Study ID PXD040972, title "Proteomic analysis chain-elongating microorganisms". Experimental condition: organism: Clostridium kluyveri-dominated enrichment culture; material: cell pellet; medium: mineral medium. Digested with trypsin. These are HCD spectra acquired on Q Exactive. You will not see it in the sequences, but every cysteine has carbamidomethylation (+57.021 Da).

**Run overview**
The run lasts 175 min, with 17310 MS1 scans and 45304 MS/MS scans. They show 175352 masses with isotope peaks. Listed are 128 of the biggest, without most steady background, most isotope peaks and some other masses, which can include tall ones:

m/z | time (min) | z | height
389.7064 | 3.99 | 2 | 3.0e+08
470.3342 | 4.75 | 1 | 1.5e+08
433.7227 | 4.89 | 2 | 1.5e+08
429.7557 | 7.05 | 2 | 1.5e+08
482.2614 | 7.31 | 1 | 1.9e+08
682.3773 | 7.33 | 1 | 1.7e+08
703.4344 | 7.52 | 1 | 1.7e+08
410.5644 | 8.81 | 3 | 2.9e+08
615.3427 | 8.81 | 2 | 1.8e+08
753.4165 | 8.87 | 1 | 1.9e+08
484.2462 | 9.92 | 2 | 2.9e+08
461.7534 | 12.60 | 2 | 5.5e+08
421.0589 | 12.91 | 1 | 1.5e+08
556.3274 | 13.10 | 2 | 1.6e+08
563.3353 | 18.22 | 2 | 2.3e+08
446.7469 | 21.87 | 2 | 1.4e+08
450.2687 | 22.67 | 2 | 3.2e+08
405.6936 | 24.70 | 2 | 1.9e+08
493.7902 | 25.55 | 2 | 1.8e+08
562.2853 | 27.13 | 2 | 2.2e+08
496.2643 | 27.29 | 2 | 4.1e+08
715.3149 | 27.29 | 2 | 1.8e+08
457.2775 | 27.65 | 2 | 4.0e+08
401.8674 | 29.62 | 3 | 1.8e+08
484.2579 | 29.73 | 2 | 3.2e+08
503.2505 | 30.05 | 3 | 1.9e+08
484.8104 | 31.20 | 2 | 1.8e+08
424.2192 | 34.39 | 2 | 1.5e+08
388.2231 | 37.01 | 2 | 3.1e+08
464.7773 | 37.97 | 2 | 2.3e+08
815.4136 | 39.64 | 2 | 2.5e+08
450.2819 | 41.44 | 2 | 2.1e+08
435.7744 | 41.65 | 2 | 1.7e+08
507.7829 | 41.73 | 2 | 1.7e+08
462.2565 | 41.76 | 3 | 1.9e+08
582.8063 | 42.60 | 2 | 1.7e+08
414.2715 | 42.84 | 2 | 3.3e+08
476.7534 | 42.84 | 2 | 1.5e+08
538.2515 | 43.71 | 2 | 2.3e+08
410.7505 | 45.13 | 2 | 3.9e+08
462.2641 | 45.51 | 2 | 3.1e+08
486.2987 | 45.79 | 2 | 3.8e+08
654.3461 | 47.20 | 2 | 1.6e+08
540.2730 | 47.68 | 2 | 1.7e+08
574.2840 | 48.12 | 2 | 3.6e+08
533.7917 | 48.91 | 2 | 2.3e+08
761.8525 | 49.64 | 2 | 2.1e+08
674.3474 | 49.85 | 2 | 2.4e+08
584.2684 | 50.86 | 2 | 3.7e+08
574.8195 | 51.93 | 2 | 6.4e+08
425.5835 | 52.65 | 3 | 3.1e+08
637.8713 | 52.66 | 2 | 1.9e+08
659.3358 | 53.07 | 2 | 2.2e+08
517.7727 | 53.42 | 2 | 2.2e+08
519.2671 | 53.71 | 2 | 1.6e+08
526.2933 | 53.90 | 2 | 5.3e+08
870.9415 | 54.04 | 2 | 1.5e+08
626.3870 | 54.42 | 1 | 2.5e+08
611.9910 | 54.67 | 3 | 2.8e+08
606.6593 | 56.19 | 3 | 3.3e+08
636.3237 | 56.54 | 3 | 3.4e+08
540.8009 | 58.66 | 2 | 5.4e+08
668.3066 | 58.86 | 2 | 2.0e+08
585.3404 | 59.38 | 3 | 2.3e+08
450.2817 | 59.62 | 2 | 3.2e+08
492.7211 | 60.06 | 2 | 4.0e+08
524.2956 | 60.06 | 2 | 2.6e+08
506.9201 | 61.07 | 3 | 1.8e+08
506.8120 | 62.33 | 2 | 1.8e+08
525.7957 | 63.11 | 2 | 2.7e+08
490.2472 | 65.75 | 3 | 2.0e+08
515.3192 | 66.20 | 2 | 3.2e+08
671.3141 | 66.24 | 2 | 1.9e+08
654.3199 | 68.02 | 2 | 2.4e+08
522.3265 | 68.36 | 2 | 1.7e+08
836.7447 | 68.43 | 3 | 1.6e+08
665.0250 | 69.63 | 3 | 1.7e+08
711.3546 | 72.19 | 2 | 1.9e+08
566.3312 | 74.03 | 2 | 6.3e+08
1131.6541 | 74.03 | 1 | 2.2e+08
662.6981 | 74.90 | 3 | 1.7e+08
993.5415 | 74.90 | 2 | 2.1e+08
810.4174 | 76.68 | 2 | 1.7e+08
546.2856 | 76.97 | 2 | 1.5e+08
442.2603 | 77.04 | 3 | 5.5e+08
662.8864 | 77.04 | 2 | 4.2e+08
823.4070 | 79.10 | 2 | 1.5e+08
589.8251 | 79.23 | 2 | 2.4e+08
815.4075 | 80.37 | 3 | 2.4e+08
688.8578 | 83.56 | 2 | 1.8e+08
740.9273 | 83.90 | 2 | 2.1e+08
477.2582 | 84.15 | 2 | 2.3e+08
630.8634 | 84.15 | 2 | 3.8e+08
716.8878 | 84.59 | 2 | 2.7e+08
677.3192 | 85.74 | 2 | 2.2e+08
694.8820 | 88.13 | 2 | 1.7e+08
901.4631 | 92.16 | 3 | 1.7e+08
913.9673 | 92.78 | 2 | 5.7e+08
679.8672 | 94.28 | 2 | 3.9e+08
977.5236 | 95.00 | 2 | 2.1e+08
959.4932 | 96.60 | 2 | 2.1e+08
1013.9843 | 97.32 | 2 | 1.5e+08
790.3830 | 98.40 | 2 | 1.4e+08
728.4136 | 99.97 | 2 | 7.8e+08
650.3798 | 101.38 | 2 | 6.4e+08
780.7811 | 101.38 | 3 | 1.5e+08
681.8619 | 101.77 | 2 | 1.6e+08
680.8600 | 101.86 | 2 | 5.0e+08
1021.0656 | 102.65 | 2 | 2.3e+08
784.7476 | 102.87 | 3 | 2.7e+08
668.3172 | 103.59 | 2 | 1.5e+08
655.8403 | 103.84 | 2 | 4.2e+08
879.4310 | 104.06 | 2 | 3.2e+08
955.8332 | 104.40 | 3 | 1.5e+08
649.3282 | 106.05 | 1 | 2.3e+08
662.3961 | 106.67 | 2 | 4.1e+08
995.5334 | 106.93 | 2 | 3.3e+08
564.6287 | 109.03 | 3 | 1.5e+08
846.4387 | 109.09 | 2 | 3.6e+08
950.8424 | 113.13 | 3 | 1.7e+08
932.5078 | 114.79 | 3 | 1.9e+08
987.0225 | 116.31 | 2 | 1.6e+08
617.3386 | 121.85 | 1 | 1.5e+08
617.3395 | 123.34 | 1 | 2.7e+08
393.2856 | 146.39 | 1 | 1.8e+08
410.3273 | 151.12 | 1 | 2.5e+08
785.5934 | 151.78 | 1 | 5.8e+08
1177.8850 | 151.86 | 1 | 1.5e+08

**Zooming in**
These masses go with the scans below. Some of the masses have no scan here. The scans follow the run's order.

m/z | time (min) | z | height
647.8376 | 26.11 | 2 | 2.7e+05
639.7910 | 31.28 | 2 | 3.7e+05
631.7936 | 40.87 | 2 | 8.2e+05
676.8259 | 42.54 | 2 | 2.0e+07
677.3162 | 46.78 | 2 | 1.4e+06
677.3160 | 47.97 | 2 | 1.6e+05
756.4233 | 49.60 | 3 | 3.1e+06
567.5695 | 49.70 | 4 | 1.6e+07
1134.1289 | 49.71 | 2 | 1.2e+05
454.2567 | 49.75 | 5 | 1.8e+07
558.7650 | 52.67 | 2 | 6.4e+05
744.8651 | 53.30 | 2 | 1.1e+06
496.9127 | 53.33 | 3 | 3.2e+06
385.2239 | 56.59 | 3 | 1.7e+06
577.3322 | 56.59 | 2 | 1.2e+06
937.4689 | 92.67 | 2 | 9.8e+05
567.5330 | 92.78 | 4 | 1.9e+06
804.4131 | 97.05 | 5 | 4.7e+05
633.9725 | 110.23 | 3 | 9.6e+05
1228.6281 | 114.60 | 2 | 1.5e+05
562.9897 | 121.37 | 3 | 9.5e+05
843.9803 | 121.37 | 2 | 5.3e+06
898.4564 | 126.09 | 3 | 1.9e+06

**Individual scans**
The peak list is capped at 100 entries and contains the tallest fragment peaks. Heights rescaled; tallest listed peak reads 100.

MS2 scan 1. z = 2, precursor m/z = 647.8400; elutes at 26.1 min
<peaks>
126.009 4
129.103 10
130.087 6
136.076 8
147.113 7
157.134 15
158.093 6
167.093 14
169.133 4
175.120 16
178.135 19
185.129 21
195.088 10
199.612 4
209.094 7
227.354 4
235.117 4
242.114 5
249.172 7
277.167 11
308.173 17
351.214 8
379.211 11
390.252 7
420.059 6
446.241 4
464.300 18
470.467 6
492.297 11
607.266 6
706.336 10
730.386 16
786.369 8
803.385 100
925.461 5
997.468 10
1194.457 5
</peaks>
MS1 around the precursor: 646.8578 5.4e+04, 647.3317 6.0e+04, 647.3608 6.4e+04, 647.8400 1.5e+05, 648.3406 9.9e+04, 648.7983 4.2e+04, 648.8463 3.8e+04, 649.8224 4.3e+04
Annotated peaks: none made
Proposed sequence: no confident match

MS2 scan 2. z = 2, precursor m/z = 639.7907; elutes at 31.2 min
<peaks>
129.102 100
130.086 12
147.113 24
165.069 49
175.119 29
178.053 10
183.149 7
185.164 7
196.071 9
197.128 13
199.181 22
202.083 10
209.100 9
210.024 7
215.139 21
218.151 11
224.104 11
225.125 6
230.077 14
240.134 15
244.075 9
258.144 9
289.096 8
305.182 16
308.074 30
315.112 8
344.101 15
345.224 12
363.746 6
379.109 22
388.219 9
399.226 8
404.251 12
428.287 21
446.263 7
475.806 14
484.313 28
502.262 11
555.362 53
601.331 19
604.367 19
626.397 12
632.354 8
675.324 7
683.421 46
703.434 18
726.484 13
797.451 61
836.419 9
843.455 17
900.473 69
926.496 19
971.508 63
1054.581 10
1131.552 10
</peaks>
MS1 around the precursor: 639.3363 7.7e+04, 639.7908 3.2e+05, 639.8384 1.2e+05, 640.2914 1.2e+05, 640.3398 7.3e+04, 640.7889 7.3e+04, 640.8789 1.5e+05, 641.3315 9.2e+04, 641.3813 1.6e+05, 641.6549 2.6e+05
Annotated peaks: 175.119 -> y1 | 244.075 -> b2-CH4SO | 289.096 -> int. CAG | 308.074 -> b2 | 315.112 -> b3-CH4SO | 345.224 -> y3 | 379.109 -> b3 | 555.362 -> y5 | 626.397 -> y6 | 683.421 -> y7 | 843.455 -> y8 | 900.473 -> y9 | 971.508 -> y10
Proposed sequence: M(ox)CAGCGAPIAVR (99%)

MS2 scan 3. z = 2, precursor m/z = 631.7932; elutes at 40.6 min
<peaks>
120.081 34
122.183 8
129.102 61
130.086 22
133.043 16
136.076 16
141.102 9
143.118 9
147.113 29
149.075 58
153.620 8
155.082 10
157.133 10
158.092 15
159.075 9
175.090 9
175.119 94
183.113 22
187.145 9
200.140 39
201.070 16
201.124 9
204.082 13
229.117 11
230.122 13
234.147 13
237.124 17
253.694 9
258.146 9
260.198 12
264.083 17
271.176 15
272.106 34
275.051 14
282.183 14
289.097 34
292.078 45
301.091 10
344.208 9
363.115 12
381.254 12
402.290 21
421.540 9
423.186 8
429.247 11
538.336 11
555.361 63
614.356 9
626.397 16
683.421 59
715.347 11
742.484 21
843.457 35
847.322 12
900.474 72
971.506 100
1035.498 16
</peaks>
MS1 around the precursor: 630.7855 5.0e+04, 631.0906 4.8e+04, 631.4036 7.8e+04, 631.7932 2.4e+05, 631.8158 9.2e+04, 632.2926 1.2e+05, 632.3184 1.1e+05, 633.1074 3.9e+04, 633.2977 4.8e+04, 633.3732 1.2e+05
Against scan 2, the neutral mass is about 16.00 Da lighter. Shared peaks include scan 2's y1, y5, y6, y7, y8, y9 and y10. Shifted by that mass: scan 2's b2 to 292.078, b3 to 363.115.
Annotated peaks: 133.043 -> immonium C(cam) | 158.092 -> y1-NH3 | 175.119 -> y1 | 264.083 -> a2 | 282.183 -> int. API | 289.097 -> int. CAG | 292.078 -> b2 | 363.115 -> b3 | 538.336 -> y5-NH3 | 555.361 -> y5 | 626.397 -> y6 | 683.421 -> y7 | 843.457 -> y8 | 900.474 -> y9 | 971.506 -> y10
Proposed sequence: MCAGCGAPIAVR (99%)

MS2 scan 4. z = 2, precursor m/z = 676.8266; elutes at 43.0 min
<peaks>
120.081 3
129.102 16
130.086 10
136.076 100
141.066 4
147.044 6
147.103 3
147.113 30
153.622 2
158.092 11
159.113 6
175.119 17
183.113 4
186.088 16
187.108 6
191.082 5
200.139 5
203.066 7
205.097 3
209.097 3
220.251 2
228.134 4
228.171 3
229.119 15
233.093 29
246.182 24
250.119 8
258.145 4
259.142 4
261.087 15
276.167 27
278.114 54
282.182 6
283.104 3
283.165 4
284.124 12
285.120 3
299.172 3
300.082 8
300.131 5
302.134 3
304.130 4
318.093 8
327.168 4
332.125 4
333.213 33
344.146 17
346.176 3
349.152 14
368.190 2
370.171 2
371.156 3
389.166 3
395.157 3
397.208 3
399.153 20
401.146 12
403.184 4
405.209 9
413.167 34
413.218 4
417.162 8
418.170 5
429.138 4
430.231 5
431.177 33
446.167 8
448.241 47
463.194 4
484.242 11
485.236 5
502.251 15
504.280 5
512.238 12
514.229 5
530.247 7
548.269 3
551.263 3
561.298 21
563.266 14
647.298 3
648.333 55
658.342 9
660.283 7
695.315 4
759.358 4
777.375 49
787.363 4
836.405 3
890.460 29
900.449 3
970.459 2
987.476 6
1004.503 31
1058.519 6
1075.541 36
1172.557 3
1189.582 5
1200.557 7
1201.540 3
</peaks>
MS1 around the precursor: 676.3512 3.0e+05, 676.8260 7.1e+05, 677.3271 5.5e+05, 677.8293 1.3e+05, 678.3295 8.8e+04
Annotated peaks: 136.076 -> immonium Y | 158.092 -> y1-NH3 | 175.119 -> y1 | 186.088 -> int. NA | 200.139 -> int. NL-CO | 228.134 -> int. NL | 229.119 -> int. VE | 250.119 -> a2 | 259.142 -> y2-NH3 | 261.087 -> b2-NH3 | 276.167 -> y2 | 278.114 -> b2 | 299.172 -> int. ANL | 300.131 -> int. NAN | 332.125 -> b3-NH3 | 349.152 -> b3 | 405.209 -> y3 | 413.218 -> int. NANL | 446.167 -> b4-NH3 | 463.194 -> b4 | 504.280 -> y4 | 561.298 -> y5 | 648.333 -> y6 | 759.358 -> y7-H2O | 777.375 -> y7 | 890.460 -> y8 | 987.476 -> y9-NH3 | 1004.503 -> y9 | 1058.519 -> y10-NH3 | 1075.541 -> y10 | 1172.557 -> y11-NH3 | 1189.582 -> y11
Proposed sequence: YNANLESGVETR (99%)

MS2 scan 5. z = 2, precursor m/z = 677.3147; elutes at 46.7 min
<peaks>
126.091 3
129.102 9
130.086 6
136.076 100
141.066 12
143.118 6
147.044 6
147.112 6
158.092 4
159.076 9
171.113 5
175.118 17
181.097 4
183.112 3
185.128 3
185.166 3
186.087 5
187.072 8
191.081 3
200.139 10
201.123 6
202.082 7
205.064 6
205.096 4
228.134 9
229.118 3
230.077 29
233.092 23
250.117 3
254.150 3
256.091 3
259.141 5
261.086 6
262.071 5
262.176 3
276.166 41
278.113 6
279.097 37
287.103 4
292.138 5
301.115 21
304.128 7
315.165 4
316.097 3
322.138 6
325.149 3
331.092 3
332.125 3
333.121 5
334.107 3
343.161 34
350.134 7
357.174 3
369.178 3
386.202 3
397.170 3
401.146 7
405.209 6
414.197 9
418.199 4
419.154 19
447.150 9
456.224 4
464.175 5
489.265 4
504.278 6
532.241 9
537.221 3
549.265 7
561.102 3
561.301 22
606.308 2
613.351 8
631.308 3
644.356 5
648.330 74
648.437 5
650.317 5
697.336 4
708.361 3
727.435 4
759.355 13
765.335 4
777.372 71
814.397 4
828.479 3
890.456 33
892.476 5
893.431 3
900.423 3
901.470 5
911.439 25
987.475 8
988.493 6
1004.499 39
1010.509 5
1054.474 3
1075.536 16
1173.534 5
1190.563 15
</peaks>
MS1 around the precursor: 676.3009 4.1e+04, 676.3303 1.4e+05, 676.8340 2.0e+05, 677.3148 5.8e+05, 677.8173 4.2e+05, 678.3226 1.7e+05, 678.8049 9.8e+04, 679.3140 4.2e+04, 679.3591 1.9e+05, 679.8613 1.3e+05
Compared with scan 4, this peptide measures about 0.98 Da heavier. Recurring here: scan 4's y3, y4, y5, y6, y7, y8, y9 and y10. Shifted by that mass: scan 4's b2 to 279.097, b3 to 350.134, b4 to 464.175, y11 to 1190.563.
Annotated peaks: 136.076 -> immonium Y | 158.092 -> y1-NH3 | 159.076 -> int. N(deam)A-CO | 175.118 -> y1 | 186.087 -> int. AN | 187.072 -> int. N(deam)A | 200.139 -> int. NL-CO | 201.123 -> int. VE-CO | 228.134 -> int. NL | 229.118 -> int. VE | 259.141 -> y2-NH3 | 261.086 -> b2-H2O | 262.071 -> b2-NH3 | 276.166 -> y2 | 279.097 -> b2 | 301.115 -> int. N(deam)AN | 322.138 -> a3 | 332.125 -> b3-H2O | 350.134 -> b3 | 357.174 -> int. NLE | 405.209 -> y3 | 414.197 -> int. N(deam)ANL | 447.150 -> b4-NH3 | 464.175 -> b4 | 504.278 -> y4 | 561.301 -> y5 | 631.308 -> y6-NH3 | 648.330 -> y6 | 759.355 -> y7-H2O | 777.372 -> y7 | 890.456 -> y8 | 987.475 -> y9-NH3 | 1004.499 -> y9 | 1075.536 -> y10 | 1173.534 -> y11-NH3 | 1190.563 -> y11
Proposed sequence: YN(deam)ANLESGVETR (99%)

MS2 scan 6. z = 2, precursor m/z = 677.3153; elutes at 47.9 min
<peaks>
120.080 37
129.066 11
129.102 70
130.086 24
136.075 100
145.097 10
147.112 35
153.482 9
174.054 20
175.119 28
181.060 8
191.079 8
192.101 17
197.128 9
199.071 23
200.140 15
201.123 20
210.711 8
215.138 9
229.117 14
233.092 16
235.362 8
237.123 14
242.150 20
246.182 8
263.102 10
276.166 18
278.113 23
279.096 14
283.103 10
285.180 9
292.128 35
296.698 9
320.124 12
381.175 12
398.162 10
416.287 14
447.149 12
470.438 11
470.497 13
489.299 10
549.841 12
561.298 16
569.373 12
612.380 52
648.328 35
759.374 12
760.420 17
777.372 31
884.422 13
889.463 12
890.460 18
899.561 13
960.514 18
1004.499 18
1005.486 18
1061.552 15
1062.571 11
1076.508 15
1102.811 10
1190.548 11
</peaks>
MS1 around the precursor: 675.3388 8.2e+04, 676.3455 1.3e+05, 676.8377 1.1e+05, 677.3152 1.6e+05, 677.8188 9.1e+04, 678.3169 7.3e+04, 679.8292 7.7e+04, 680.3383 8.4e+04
The same precursor as scan 5. A modification may sit on another residue here, which would move the fragments between the two sites. The peaks in common include scan 5's y1, y2, y5, y6, y7 and y8.
Annotated peaks: 136.075 -> immonium Y | 175.119 -> y1 | 276.166 -> y2 | 278.113 -> b2 | 447.149 -> b4-NH3 | 561.298 -> y5 | 648.328 -> y6 | 777.372 -> y7 | 890.460 -> y8 | 1005.486 -> y9
Proposed sequence: YNAN(deam)LESGVETR (50%) / YN(deam)ANLESGVETR (45%)
These differ only in where the modification sits.

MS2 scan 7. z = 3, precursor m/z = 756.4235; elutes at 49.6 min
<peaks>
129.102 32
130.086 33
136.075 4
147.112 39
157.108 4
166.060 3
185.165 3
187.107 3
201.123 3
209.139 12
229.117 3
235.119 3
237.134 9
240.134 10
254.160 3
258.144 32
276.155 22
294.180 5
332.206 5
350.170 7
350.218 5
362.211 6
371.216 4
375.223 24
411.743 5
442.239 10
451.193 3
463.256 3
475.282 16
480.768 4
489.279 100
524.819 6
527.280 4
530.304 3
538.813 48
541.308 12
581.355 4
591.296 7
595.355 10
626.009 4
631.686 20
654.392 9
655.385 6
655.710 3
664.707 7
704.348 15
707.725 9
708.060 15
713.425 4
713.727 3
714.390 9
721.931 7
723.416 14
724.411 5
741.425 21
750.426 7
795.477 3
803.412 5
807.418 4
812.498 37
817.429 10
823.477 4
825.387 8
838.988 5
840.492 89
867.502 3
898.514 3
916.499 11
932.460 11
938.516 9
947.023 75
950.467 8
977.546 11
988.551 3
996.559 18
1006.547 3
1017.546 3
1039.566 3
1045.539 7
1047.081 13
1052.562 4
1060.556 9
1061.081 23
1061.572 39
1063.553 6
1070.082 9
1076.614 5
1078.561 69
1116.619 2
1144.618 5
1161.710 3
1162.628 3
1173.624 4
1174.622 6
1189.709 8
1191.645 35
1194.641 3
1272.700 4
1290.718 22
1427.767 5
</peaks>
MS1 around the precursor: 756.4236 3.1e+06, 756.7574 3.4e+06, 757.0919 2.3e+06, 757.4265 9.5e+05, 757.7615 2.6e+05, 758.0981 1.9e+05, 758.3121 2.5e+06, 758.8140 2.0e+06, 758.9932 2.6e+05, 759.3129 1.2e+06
Annotated peaks: 129.102 -> y1-H2O | 130.086 -> y1-NH3 | 147.112 -> y1 | 187.107 -> int. SV | 201.123 -> int. IS | 209.139 -> int. VH-CO | 229.117 -> int. EV | 235.119 -> int. PH | 237.134 -> int. VH | 254.160 -> int. PR | 258.144 -> y2-H2O | 276.155 -> y2 | 350.218 -> int. HVI | 362.211 -> b7-H2O²⁺ | 371.216 -> b7²⁺ | 375.223 -> y3 | 411.743 -> b8-H2O²⁺ | 442.239 -> b4 | 451.193 -> int. PHTD | 480.768 -> b9-NH3²⁺ | 489.279 -> b9²⁺ | 530.304 -> b10-NH3²⁺ | 538.813 -> b10²⁺ | 541.308 -> b5 | 591.296 -> y5 | 595.355 -> b11²⁺ | 654.392 -> b6 | 704.348 -> int. PRPHTD | 713.425 -> b13-NH3²⁺ | 714.390 -> y12²⁺ | 721.931 -> b13²⁺ | 723.416 -> b7-H2O | 741.425 -> b7 | 750.426 -> prec-H2O³⁺ | 812.498 -> a8 | 838.988 -> b15²⁺ | 840.492 -> b8 | 938.516 -> b17-NH3²⁺ | 947.023 -> b17²⁺ | 977.546 -> b9 | 996.559 -> b18²⁺ | 1006.547 -> y18²⁺ | 1047.081 -> y19-H2O²⁺ | 1052.562 -> b19-NH3²⁺ | 1060.556 -> y9-H2O | 1061.081 -> b19²⁺ | 1076.614 -> b10 | 1078.561 -> y9 | 1161.710 -> a11 | 1174.622 -> y10-NH3 | 1189.709 -> b11 | 1191.645 -> y10 | 1272.700 -> y11-H2O | 1290.718 -> y11 | 1427.767 -> y12
Proposed sequence: RVGEVISVHVIPRPHTDVEK (95%)

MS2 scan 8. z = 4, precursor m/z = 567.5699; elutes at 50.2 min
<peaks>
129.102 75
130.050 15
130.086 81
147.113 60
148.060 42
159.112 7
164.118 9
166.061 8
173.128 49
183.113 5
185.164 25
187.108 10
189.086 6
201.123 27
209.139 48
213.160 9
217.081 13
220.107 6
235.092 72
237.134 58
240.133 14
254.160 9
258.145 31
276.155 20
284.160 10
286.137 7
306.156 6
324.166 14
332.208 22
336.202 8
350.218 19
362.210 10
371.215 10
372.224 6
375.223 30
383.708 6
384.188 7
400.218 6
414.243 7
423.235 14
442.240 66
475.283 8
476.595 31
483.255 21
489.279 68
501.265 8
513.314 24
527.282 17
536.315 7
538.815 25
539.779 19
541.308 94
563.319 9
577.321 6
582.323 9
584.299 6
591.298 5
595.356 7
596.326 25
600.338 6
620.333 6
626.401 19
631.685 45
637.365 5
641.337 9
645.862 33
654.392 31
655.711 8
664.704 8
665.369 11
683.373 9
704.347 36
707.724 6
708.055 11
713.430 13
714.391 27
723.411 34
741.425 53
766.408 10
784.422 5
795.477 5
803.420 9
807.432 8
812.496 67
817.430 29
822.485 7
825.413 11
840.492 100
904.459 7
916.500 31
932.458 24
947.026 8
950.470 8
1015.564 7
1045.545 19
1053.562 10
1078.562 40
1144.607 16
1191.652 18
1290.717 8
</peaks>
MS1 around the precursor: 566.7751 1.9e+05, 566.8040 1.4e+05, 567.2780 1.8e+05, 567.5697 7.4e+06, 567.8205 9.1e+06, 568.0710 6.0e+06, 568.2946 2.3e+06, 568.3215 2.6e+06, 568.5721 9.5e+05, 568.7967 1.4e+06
Same neutral mass as scan 7, at another charge. Shared peaks include that scan's y1, y2, y3, y5, y9, y10, y11 and y12²⁺.
Annotated peaks: 129.102 -> y1-H2O | 130.086 -> y1-NH3 | 147.113 -> y1 | 159.112 -> int. SV-CO | 173.128 -> int. IS-CO | 183.113 -> int. IS-H2O | 185.164 -> int. VI-CO | 187.108 -> int. SV | 189.086 -> int. TD-CO | 201.123 -> int. IS | 209.139 -> int. VH-CO | 213.160 -> int. VI | 217.081 -> int. TD | 237.134 -> int. VH | 254.160 -> int. PR | 258.145 -> y2-H2O | 276.155 -> y2 | 286.137 -> int. VGE | 306.156 -> int. SVH-H2O | 324.166 -> int. SVH | 336.202 -> int. VHV | 350.218 -> int. HVI | 362.210 -> b7-H2O²⁺ | 371.215 -> b7²⁺ | 375.223 -> y3 | 414.243 -> a4 | 423.235 -> int. SVHV | 442.240 -> b4 | 476.595 -> y12³⁺ | 489.279 -> b9²⁺ | 513.314 -> a5 | 538.815 -> b10²⁺ | 539.779 -> y9²⁺ | 541.308 -> b5 | 563.319 -> prec-NH3⁴⁺ | 591.298 -> y5 | 595.356 -> b11²⁺ | 596.326 -> y10²⁺ | 626.401 -> a6 | 631.685 -> b17³⁺ | 637.365 -> b6-NH3 | 645.862 -> y11²⁺ | 654.392 -> b6 | 664.704 -> b18³⁺ | 704.347 -> int. PRPHTD | 707.724 -> b19³⁺ | 708.055 -> b19³⁺+i | 713.430 -> a7 | 714.391 -> y12²⁺ | 723.411 -> b7-H2O | 741.425 -> b7 | 807.432 -> y14²⁺ | 812.496 -> a8 | 822.485 -> b8-H2O | 825.413 -> y7 | 840.492 -> b8 | 947.026 -> b17²⁺ | 1078.562 -> y9 | 1191.652 -> y10 | 1290.717 -> y11
Proposed sequence: RVGEVISVHVIPRPHTDVEK (98%)

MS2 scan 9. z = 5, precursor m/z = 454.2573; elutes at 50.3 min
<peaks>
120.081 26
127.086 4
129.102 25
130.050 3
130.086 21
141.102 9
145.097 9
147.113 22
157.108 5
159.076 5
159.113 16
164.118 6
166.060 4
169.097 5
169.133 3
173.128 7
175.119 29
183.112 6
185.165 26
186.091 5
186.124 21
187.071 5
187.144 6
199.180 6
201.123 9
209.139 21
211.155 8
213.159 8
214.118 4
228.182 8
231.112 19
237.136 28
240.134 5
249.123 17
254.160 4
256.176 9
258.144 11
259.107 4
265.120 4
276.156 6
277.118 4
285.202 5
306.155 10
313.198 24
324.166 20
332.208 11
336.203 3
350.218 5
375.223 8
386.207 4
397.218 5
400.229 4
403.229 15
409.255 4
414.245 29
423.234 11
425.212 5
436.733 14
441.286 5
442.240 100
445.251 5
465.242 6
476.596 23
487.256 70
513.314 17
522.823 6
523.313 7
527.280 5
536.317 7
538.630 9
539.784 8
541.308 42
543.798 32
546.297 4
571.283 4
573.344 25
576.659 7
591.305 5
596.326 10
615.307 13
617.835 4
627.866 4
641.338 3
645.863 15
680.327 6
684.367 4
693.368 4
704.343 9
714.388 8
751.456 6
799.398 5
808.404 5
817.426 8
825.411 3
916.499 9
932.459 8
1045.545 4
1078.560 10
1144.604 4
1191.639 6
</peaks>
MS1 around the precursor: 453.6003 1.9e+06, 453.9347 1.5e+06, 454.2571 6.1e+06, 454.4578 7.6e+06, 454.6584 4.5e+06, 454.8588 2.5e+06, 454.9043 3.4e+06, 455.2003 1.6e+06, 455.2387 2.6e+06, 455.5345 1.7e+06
Same neutral mass as scan 8, at another charge and at about the same time. Recurring here: scan 8's y7, y9, y9²⁺, y10, y10²⁺, y11²⁺, y12²⁺ and y12³⁺.
Annotated peaks: 120.081 -> b2-NH3²⁺ | 129.102 -> y1-H2O | 130.086 -> y1-NH3 | 147.113 -> y1 | 228.182 -> a2 | 256.176 -> b2 | 258.144 -> y2-H2O | 276.156 -> y2 | 285.202 -> a3 | 306.155 -> int. SVH-H2O | 313.198 -> b3 | 324.166 -> int. SVH | 336.203 -> int. VHV | 350.218 -> int. HVI | 375.223 -> y3 | 414.245 -> a4 | 423.234 -> int. SVHV | 425.212 -> b4-NH3 | 442.240 -> b4 | 476.596 -> y12³⁺ | 513.314 -> a5 | 538.630 -> y14³⁺ | 539.784 -> y9²⁺ | 541.308 -> b5 | 596.326 -> y10²⁺ | 645.863 -> y11²⁺ | 704.343 -> int. PRPHTD | 714.388 -> y12²⁺ | 825.411 -> y7 | 1078.560 -> y9 | 1191.639 -> y10
Proposed sequence: RVGEVISVHVIPRPHTDVEK (98%)

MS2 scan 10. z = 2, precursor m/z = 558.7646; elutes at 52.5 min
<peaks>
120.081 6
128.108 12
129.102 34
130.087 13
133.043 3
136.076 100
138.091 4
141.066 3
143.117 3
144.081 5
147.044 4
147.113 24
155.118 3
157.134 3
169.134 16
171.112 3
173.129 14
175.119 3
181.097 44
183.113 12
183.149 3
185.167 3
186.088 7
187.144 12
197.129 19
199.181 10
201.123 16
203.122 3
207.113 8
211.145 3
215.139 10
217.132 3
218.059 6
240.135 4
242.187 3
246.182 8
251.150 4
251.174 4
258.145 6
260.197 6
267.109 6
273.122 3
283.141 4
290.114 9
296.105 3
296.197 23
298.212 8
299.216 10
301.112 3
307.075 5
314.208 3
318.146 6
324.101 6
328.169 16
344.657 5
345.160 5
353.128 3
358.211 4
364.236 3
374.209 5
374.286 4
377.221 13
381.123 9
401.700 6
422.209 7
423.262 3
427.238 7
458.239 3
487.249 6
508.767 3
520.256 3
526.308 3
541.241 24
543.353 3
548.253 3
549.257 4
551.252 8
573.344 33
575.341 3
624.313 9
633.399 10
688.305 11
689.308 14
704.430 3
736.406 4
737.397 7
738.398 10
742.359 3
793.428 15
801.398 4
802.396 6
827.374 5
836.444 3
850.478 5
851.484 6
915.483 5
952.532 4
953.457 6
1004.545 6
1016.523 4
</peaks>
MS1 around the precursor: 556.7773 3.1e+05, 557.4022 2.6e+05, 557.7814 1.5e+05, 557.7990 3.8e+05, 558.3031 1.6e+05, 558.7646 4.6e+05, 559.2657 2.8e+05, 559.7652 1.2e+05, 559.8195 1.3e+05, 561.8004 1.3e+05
Annotated peaks: 129.102 -> y1-H2O | 130.087 -> y1-NH3 | 133.043 -> immonium C(cam) | 136.076 -> immonium Y | 147.113 -> y1 | 246.182 -> y2 | 296.105 -> a2 | 318.146 -> int. GYP | 324.101 -> b2 | 328.169 -> int. PVM | 353.128 -> a3 | 377.221 -> y3 | 381.123 -> b3 | 427.238 -> int. PVMV | 573.344 -> y5 | 736.406 -> y6 | 793.428 -> y7 | 953.457 -> y8
Proposed sequence: YCGYPVMVK (99%)

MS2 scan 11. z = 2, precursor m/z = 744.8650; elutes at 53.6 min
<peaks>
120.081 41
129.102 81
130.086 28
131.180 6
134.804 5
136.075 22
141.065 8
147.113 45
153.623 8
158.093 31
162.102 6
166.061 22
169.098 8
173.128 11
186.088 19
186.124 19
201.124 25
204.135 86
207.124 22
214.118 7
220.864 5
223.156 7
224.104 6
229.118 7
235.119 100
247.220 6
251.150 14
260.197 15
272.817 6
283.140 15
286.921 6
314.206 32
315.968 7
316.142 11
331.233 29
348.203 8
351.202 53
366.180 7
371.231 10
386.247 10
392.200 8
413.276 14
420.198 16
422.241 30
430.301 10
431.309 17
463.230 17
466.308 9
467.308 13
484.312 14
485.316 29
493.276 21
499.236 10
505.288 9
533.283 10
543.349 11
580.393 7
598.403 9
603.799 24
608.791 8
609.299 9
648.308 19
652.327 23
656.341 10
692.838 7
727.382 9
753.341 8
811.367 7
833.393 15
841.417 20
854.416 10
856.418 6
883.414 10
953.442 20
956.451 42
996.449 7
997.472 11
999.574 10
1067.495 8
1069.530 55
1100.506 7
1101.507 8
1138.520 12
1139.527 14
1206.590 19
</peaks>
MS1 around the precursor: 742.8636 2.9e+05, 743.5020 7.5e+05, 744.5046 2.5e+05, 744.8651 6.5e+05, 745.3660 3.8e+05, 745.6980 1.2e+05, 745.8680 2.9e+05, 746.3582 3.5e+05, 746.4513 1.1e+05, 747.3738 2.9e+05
Annotated peaks: 120.081 -> immonium F | 129.102 -> y1-H2O | 130.086 -> y1-NH3 | 136.075 -> immonium Y | 147.113 -> y1 | 158.093 -> a2 | 169.098 -> int. AP | 186.088 -> b2 | 186.124 -> y2-H2O | 201.124 -> int. LD-CO | 204.135 -> y2 | 207.124 -> int. PH-CO | 223.156 -> int. HL-CO | 229.118 -> int. LD | 235.119 -> int. PH | 251.150 -> int. HL | 283.140 -> b3 | 348.203 -> int. PHL | 351.202 -> y3 | 366.180 -> int. HLD | 420.198 -> b4 | 422.241 -> y4 | 463.230 -> int. PHLD | 493.276 -> y5 | 505.288 -> a5 | 533.283 -> b5 | 603.799 -> y11²⁺ | 648.308 -> b6 | 652.327 -> y12²⁺ | 656.341 -> y6 | 833.393 -> b8 | 841.417 -> y8 | 956.451 -> y9 | 996.449 -> b9 | 1067.495 -> b10 | 1069.530 -> y10 | 1138.520 -> b11 | 1139.527 -> b11+i | 1206.590 -> y11
Proposed sequence: NAPHLDGQYAAFGK (99%)

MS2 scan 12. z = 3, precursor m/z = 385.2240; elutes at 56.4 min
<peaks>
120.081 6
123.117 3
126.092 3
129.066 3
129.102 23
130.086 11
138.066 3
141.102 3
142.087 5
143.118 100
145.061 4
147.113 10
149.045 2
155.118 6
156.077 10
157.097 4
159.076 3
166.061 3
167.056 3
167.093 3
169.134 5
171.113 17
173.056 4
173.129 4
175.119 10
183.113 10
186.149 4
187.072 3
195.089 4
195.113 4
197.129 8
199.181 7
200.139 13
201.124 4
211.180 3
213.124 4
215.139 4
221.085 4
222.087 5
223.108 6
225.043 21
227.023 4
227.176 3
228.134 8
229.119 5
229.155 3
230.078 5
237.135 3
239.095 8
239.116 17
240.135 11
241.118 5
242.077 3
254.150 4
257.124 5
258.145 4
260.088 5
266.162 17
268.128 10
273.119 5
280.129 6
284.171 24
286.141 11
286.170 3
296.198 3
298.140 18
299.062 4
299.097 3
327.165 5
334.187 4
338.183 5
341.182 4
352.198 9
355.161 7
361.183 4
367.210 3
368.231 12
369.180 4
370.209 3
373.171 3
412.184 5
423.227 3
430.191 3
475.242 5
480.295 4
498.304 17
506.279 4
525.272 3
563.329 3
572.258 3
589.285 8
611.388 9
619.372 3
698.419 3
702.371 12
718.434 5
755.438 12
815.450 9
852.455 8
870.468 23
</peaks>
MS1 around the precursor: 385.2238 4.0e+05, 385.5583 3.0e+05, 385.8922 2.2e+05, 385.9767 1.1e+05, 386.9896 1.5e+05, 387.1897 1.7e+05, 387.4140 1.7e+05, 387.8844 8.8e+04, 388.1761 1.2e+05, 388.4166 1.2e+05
Annotated peaks: 129.102 -> y1-H2O | 130.086 -> y1-NH3 | 143.118 -> a2 | 147.113 -> y1 | 171.113 -> b2 | 240.135 -> int. GSI-H2O | 242.077 -> int. DGS-H2O | 258.145 -> int. GSI | 260.088 -> int. DGS | 266.162 -> y2-H2O | 284.171 -> y2 | 286.141 -> int. GID | 334.187 -> int. LTH-H2O | 352.198 -> int. LTH | 367.210 -> y3-H2O | 373.171 -> int. IDGS | 480.295 -> y4-H2O | 498.304 -> y4 | 525.272 -> b6-H2O | 611.388 -> y5 | 698.419 -> y6 | 755.438 -> y7 | 852.455 -> y8-H2O | 870.468 -> y8
Proposed sequence: IGIDGSILTHK (99%)

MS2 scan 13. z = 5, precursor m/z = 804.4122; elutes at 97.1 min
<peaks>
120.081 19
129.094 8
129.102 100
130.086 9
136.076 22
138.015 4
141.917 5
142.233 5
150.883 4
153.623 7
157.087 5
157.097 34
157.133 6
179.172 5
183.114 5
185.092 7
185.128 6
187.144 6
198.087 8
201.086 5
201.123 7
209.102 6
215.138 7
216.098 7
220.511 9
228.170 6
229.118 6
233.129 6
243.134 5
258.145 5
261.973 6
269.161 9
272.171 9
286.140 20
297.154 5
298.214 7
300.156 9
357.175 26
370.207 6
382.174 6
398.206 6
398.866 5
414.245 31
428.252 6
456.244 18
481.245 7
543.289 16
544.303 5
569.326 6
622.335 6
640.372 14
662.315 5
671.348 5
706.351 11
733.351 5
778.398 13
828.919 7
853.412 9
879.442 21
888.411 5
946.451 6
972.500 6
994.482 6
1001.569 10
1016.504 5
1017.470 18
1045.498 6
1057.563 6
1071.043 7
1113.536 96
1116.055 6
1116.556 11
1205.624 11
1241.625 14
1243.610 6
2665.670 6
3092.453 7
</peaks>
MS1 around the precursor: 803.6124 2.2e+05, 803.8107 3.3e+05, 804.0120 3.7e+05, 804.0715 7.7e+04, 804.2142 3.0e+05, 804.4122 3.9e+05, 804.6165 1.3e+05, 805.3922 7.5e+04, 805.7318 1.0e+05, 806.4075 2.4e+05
Annotated peaks: 120.081 -> immonium F | 129.102 -> y1-H2O | 130.086 -> y1-NH3 | 136.076 -> immonium Y | 183.114 -> y3²⁺ | 201.123 -> a2 | 229.118 -> b2 | 428.252 -> a4 | 456.244 -> b4 | 569.326 -> b5 | 640.372 -> b6 | 1241.625 -> b34³⁺ | 1243.610 -> b12
Proposed sequence: LDNLIAFVDANGLQIDGPCEEVMSAYPISDKFKAFK picked at isotope +2 (40%) / LDNLIAFVDAN(deam)GLQIDGPCEEVMSAYPISDKFKAFK picked at isotope +1 (15%)
A deamidated peptide is hard to tell from a heavier isotope of the unmodified one.

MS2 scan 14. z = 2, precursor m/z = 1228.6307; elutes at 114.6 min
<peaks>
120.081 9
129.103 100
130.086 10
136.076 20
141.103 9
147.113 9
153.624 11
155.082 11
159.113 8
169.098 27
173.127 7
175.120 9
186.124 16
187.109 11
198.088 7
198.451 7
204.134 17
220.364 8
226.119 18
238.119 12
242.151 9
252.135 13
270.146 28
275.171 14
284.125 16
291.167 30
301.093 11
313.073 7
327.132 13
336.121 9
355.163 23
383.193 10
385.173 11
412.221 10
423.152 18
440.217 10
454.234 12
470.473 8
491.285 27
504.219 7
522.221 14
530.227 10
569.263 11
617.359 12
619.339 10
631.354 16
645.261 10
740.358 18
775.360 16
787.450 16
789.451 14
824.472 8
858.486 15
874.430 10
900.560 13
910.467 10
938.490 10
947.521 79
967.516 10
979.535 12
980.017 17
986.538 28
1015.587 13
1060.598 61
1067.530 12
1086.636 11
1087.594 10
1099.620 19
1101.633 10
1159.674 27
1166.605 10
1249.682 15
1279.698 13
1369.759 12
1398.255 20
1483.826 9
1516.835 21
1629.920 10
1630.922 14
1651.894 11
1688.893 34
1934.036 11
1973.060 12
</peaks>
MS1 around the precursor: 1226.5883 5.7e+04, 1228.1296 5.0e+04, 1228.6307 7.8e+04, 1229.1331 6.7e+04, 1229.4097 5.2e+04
Annotated peaks: 129.103 -> y1-H2O | 130.086 -> y1-NH3 | 136.076 -> immonium Y | 147.113 -> y1 | 159.113 -> a2 | 169.098 -> b2-H2O | 186.124 -> y2-H2O | 187.109 -> b2 | 204.134 -> y2 | 226.119 -> b3-H2O | 284.125 -> int. PGE | 291.167 -> y3 | 385.173 -> int. PGET | 491.285 -> y5 | 504.219 -> b5-NH3 | 619.339 -> y6 | 789.451 -> y8 | 910.467 -> y18-NH3²⁺ | 947.521 -> y10 | 967.516 -> y19²⁺ | 1060.598 -> y11 | 1159.674 -> y12 | 1369.759 -> y14-NH3 | 1934.036 -> y19
Proposed sequence: VSGYNPGETYNLVIGTGLQSISGK picked at isotope +2 (65%) / VSGYN(deam)PGETYNLVIGTGLQSISGK picked at isotope +1 (20%)
A deamidated peptide is hard to tell from a heavier isotope of the unmodified one.

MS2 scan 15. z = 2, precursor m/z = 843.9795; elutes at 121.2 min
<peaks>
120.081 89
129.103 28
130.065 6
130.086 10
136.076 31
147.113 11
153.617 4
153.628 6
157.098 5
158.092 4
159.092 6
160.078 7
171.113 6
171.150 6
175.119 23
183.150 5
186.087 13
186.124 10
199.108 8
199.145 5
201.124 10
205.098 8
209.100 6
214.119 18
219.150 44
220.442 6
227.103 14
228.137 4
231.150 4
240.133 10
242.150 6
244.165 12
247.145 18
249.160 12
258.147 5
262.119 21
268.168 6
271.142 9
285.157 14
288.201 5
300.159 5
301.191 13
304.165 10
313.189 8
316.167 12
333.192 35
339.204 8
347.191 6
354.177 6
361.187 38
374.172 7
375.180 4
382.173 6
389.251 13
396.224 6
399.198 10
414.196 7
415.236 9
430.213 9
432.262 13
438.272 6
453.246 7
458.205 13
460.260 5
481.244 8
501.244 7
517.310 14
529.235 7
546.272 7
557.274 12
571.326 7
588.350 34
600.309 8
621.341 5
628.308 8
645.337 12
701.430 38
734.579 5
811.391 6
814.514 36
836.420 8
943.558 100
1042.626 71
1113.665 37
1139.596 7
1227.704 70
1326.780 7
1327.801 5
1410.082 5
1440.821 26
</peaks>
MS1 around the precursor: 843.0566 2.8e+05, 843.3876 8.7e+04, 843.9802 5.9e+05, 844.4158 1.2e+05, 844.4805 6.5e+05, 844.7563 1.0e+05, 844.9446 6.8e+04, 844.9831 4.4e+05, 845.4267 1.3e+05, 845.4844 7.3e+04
Annotated peaks: 120.081 -> immonium F | 129.103 -> int. GV-CO | 157.098 -> int. GV | 158.092 -> y1-NH3 | 171.113 -> int. AV | 175.119 -> y1 | 186.087 -> int. NA | 186.124 -> int. VN-CO | 205.098 -> int. FG | 214.119 -> int. VN | 219.150 -> a2 | 247.145 -> b2 | 262.119 -> int. FGG | 271.142 -> int. GVN | 285.157 -> int. VNA | 288.201 -> y2 | 304.165 -> b3 | 313.189 -> int. IAQ | 333.192 -> a4 | 361.187 -> b4 | 389.251 -> y3 | 414.196 -> int. NAVE | 432.262 -> a5 | 460.260 -> b5 | 517.310 -> y4 | 557.274 -> b6-NH3 | 571.326 -> y5-NH3 | 588.350 -> y5 | 628.308 -> b7-NH3 | 645.337 -> b7 | 701.430 -> y6 | 814.514 -> y7 | 943.558 -> y8 | 1042.626 -> y9 | 1113.665 -> y10 | 1227.704 -> y11 | 1326.780 -> y12 | 1440.821 -> y14
Proposed sequence: VFGGVNAVEIIAQTLR (99%)

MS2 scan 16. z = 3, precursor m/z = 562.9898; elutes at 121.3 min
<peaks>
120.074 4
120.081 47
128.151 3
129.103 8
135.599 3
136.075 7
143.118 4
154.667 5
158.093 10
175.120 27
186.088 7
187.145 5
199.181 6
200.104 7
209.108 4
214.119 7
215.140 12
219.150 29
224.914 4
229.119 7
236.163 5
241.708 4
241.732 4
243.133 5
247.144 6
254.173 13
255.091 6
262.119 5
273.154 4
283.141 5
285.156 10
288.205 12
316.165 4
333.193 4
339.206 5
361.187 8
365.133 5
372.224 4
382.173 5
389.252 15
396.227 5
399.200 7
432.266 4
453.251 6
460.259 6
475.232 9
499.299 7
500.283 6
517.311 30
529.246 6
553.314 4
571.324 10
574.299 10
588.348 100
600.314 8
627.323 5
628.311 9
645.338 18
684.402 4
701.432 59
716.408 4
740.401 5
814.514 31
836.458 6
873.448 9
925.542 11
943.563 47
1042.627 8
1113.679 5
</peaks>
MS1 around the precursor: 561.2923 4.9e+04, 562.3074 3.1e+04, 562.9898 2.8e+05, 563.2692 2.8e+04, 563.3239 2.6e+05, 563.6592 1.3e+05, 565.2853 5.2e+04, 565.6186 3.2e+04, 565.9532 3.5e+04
Same neutral mass as scan 15, at another charge and at about the same time. Recurring here: scan 15's y3, y4, y5, y6, y7, y8, y9 and y10.
Annotated peaks: 120.081 -> immonium F | 158.093 -> y1-NH3 | 175.120 -> y1 | 186.088 -> int. NA | 187.145 -> int. TL-CO | 200.104 -> int. AQ | 214.119 -> int. VN | 215.140 -> int. TL | 219.150 -> a2 | 229.119 -> int. VE | 243.133 -> int. EI | 247.144 -> b2 | 262.119 -> int. FGG | 285.156 -> int. VNA | 288.205 -> y2 | 333.193 -> a4 | 361.187 -> b4 | 372.224 -> y3-NH3 | 389.252 -> y3 | 460.259 -> b5 | 499.299 -> y4-H2O | 500.283 -> y4-NH3 | 517.311 -> y4 | 571.324 -> y5-NH3 | 574.299 -> b6 | 588.348 -> y5 | 627.323 -> b7-H2O | 628.311 -> b7-NH3 | 645.338 -> b7 | 684.402 -> y6-NH3 | 701.432 -> y6 | 814.514 -> y7 | 873.448 -> b9 | 925.542 -> y8-H2O | 943.563 -> y8 | 1042.627 -> y9 | 1113.679 -> y10
Proposed sequence: VFGGVNAVEIIAQTLR (99%)

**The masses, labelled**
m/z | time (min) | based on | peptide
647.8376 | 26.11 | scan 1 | unlabelled
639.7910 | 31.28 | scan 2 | M(ox)CAGCGAPIAVR
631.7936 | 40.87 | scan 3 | MCAGCGAPIAVR
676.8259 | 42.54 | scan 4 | YNANLESGVETR
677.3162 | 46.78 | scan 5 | YN(deam)ANLESGVETR
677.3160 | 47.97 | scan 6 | YNAN(deam)LESGVETR (site uncertain)
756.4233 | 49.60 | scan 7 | RVGEVISVHVIPRPHTDVEK
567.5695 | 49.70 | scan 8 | RVGEVISVHVIPRPHTDVEK
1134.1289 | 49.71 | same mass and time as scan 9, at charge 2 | RVGEVISVHVIPRPHTDVEK
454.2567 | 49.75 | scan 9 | RVGEVISVHVIPRPHTDVEK
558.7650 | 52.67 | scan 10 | YCGYPVMVK
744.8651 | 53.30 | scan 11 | NAPHLDGQYAAFGK
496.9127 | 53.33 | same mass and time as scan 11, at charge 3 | NAPHLDGQYAAFGK
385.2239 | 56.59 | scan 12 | IGIDGSILTHK
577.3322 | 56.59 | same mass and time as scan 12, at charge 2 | IGIDGSILTHK
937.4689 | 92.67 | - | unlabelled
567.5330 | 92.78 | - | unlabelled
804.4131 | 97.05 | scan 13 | LDNLIAFVDANGLQIDGPCEEVMSAYPISDKFKAFK picked at isotope +2 (only a guess)
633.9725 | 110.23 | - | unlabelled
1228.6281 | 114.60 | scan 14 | VSGYNPGETYNLVIGTGLQSISGK picked at isotope +2 (uncertain)
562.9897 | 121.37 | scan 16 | VFGGVNAVEIIAQTLR
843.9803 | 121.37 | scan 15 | VFGGVNAVEIIAQTLR
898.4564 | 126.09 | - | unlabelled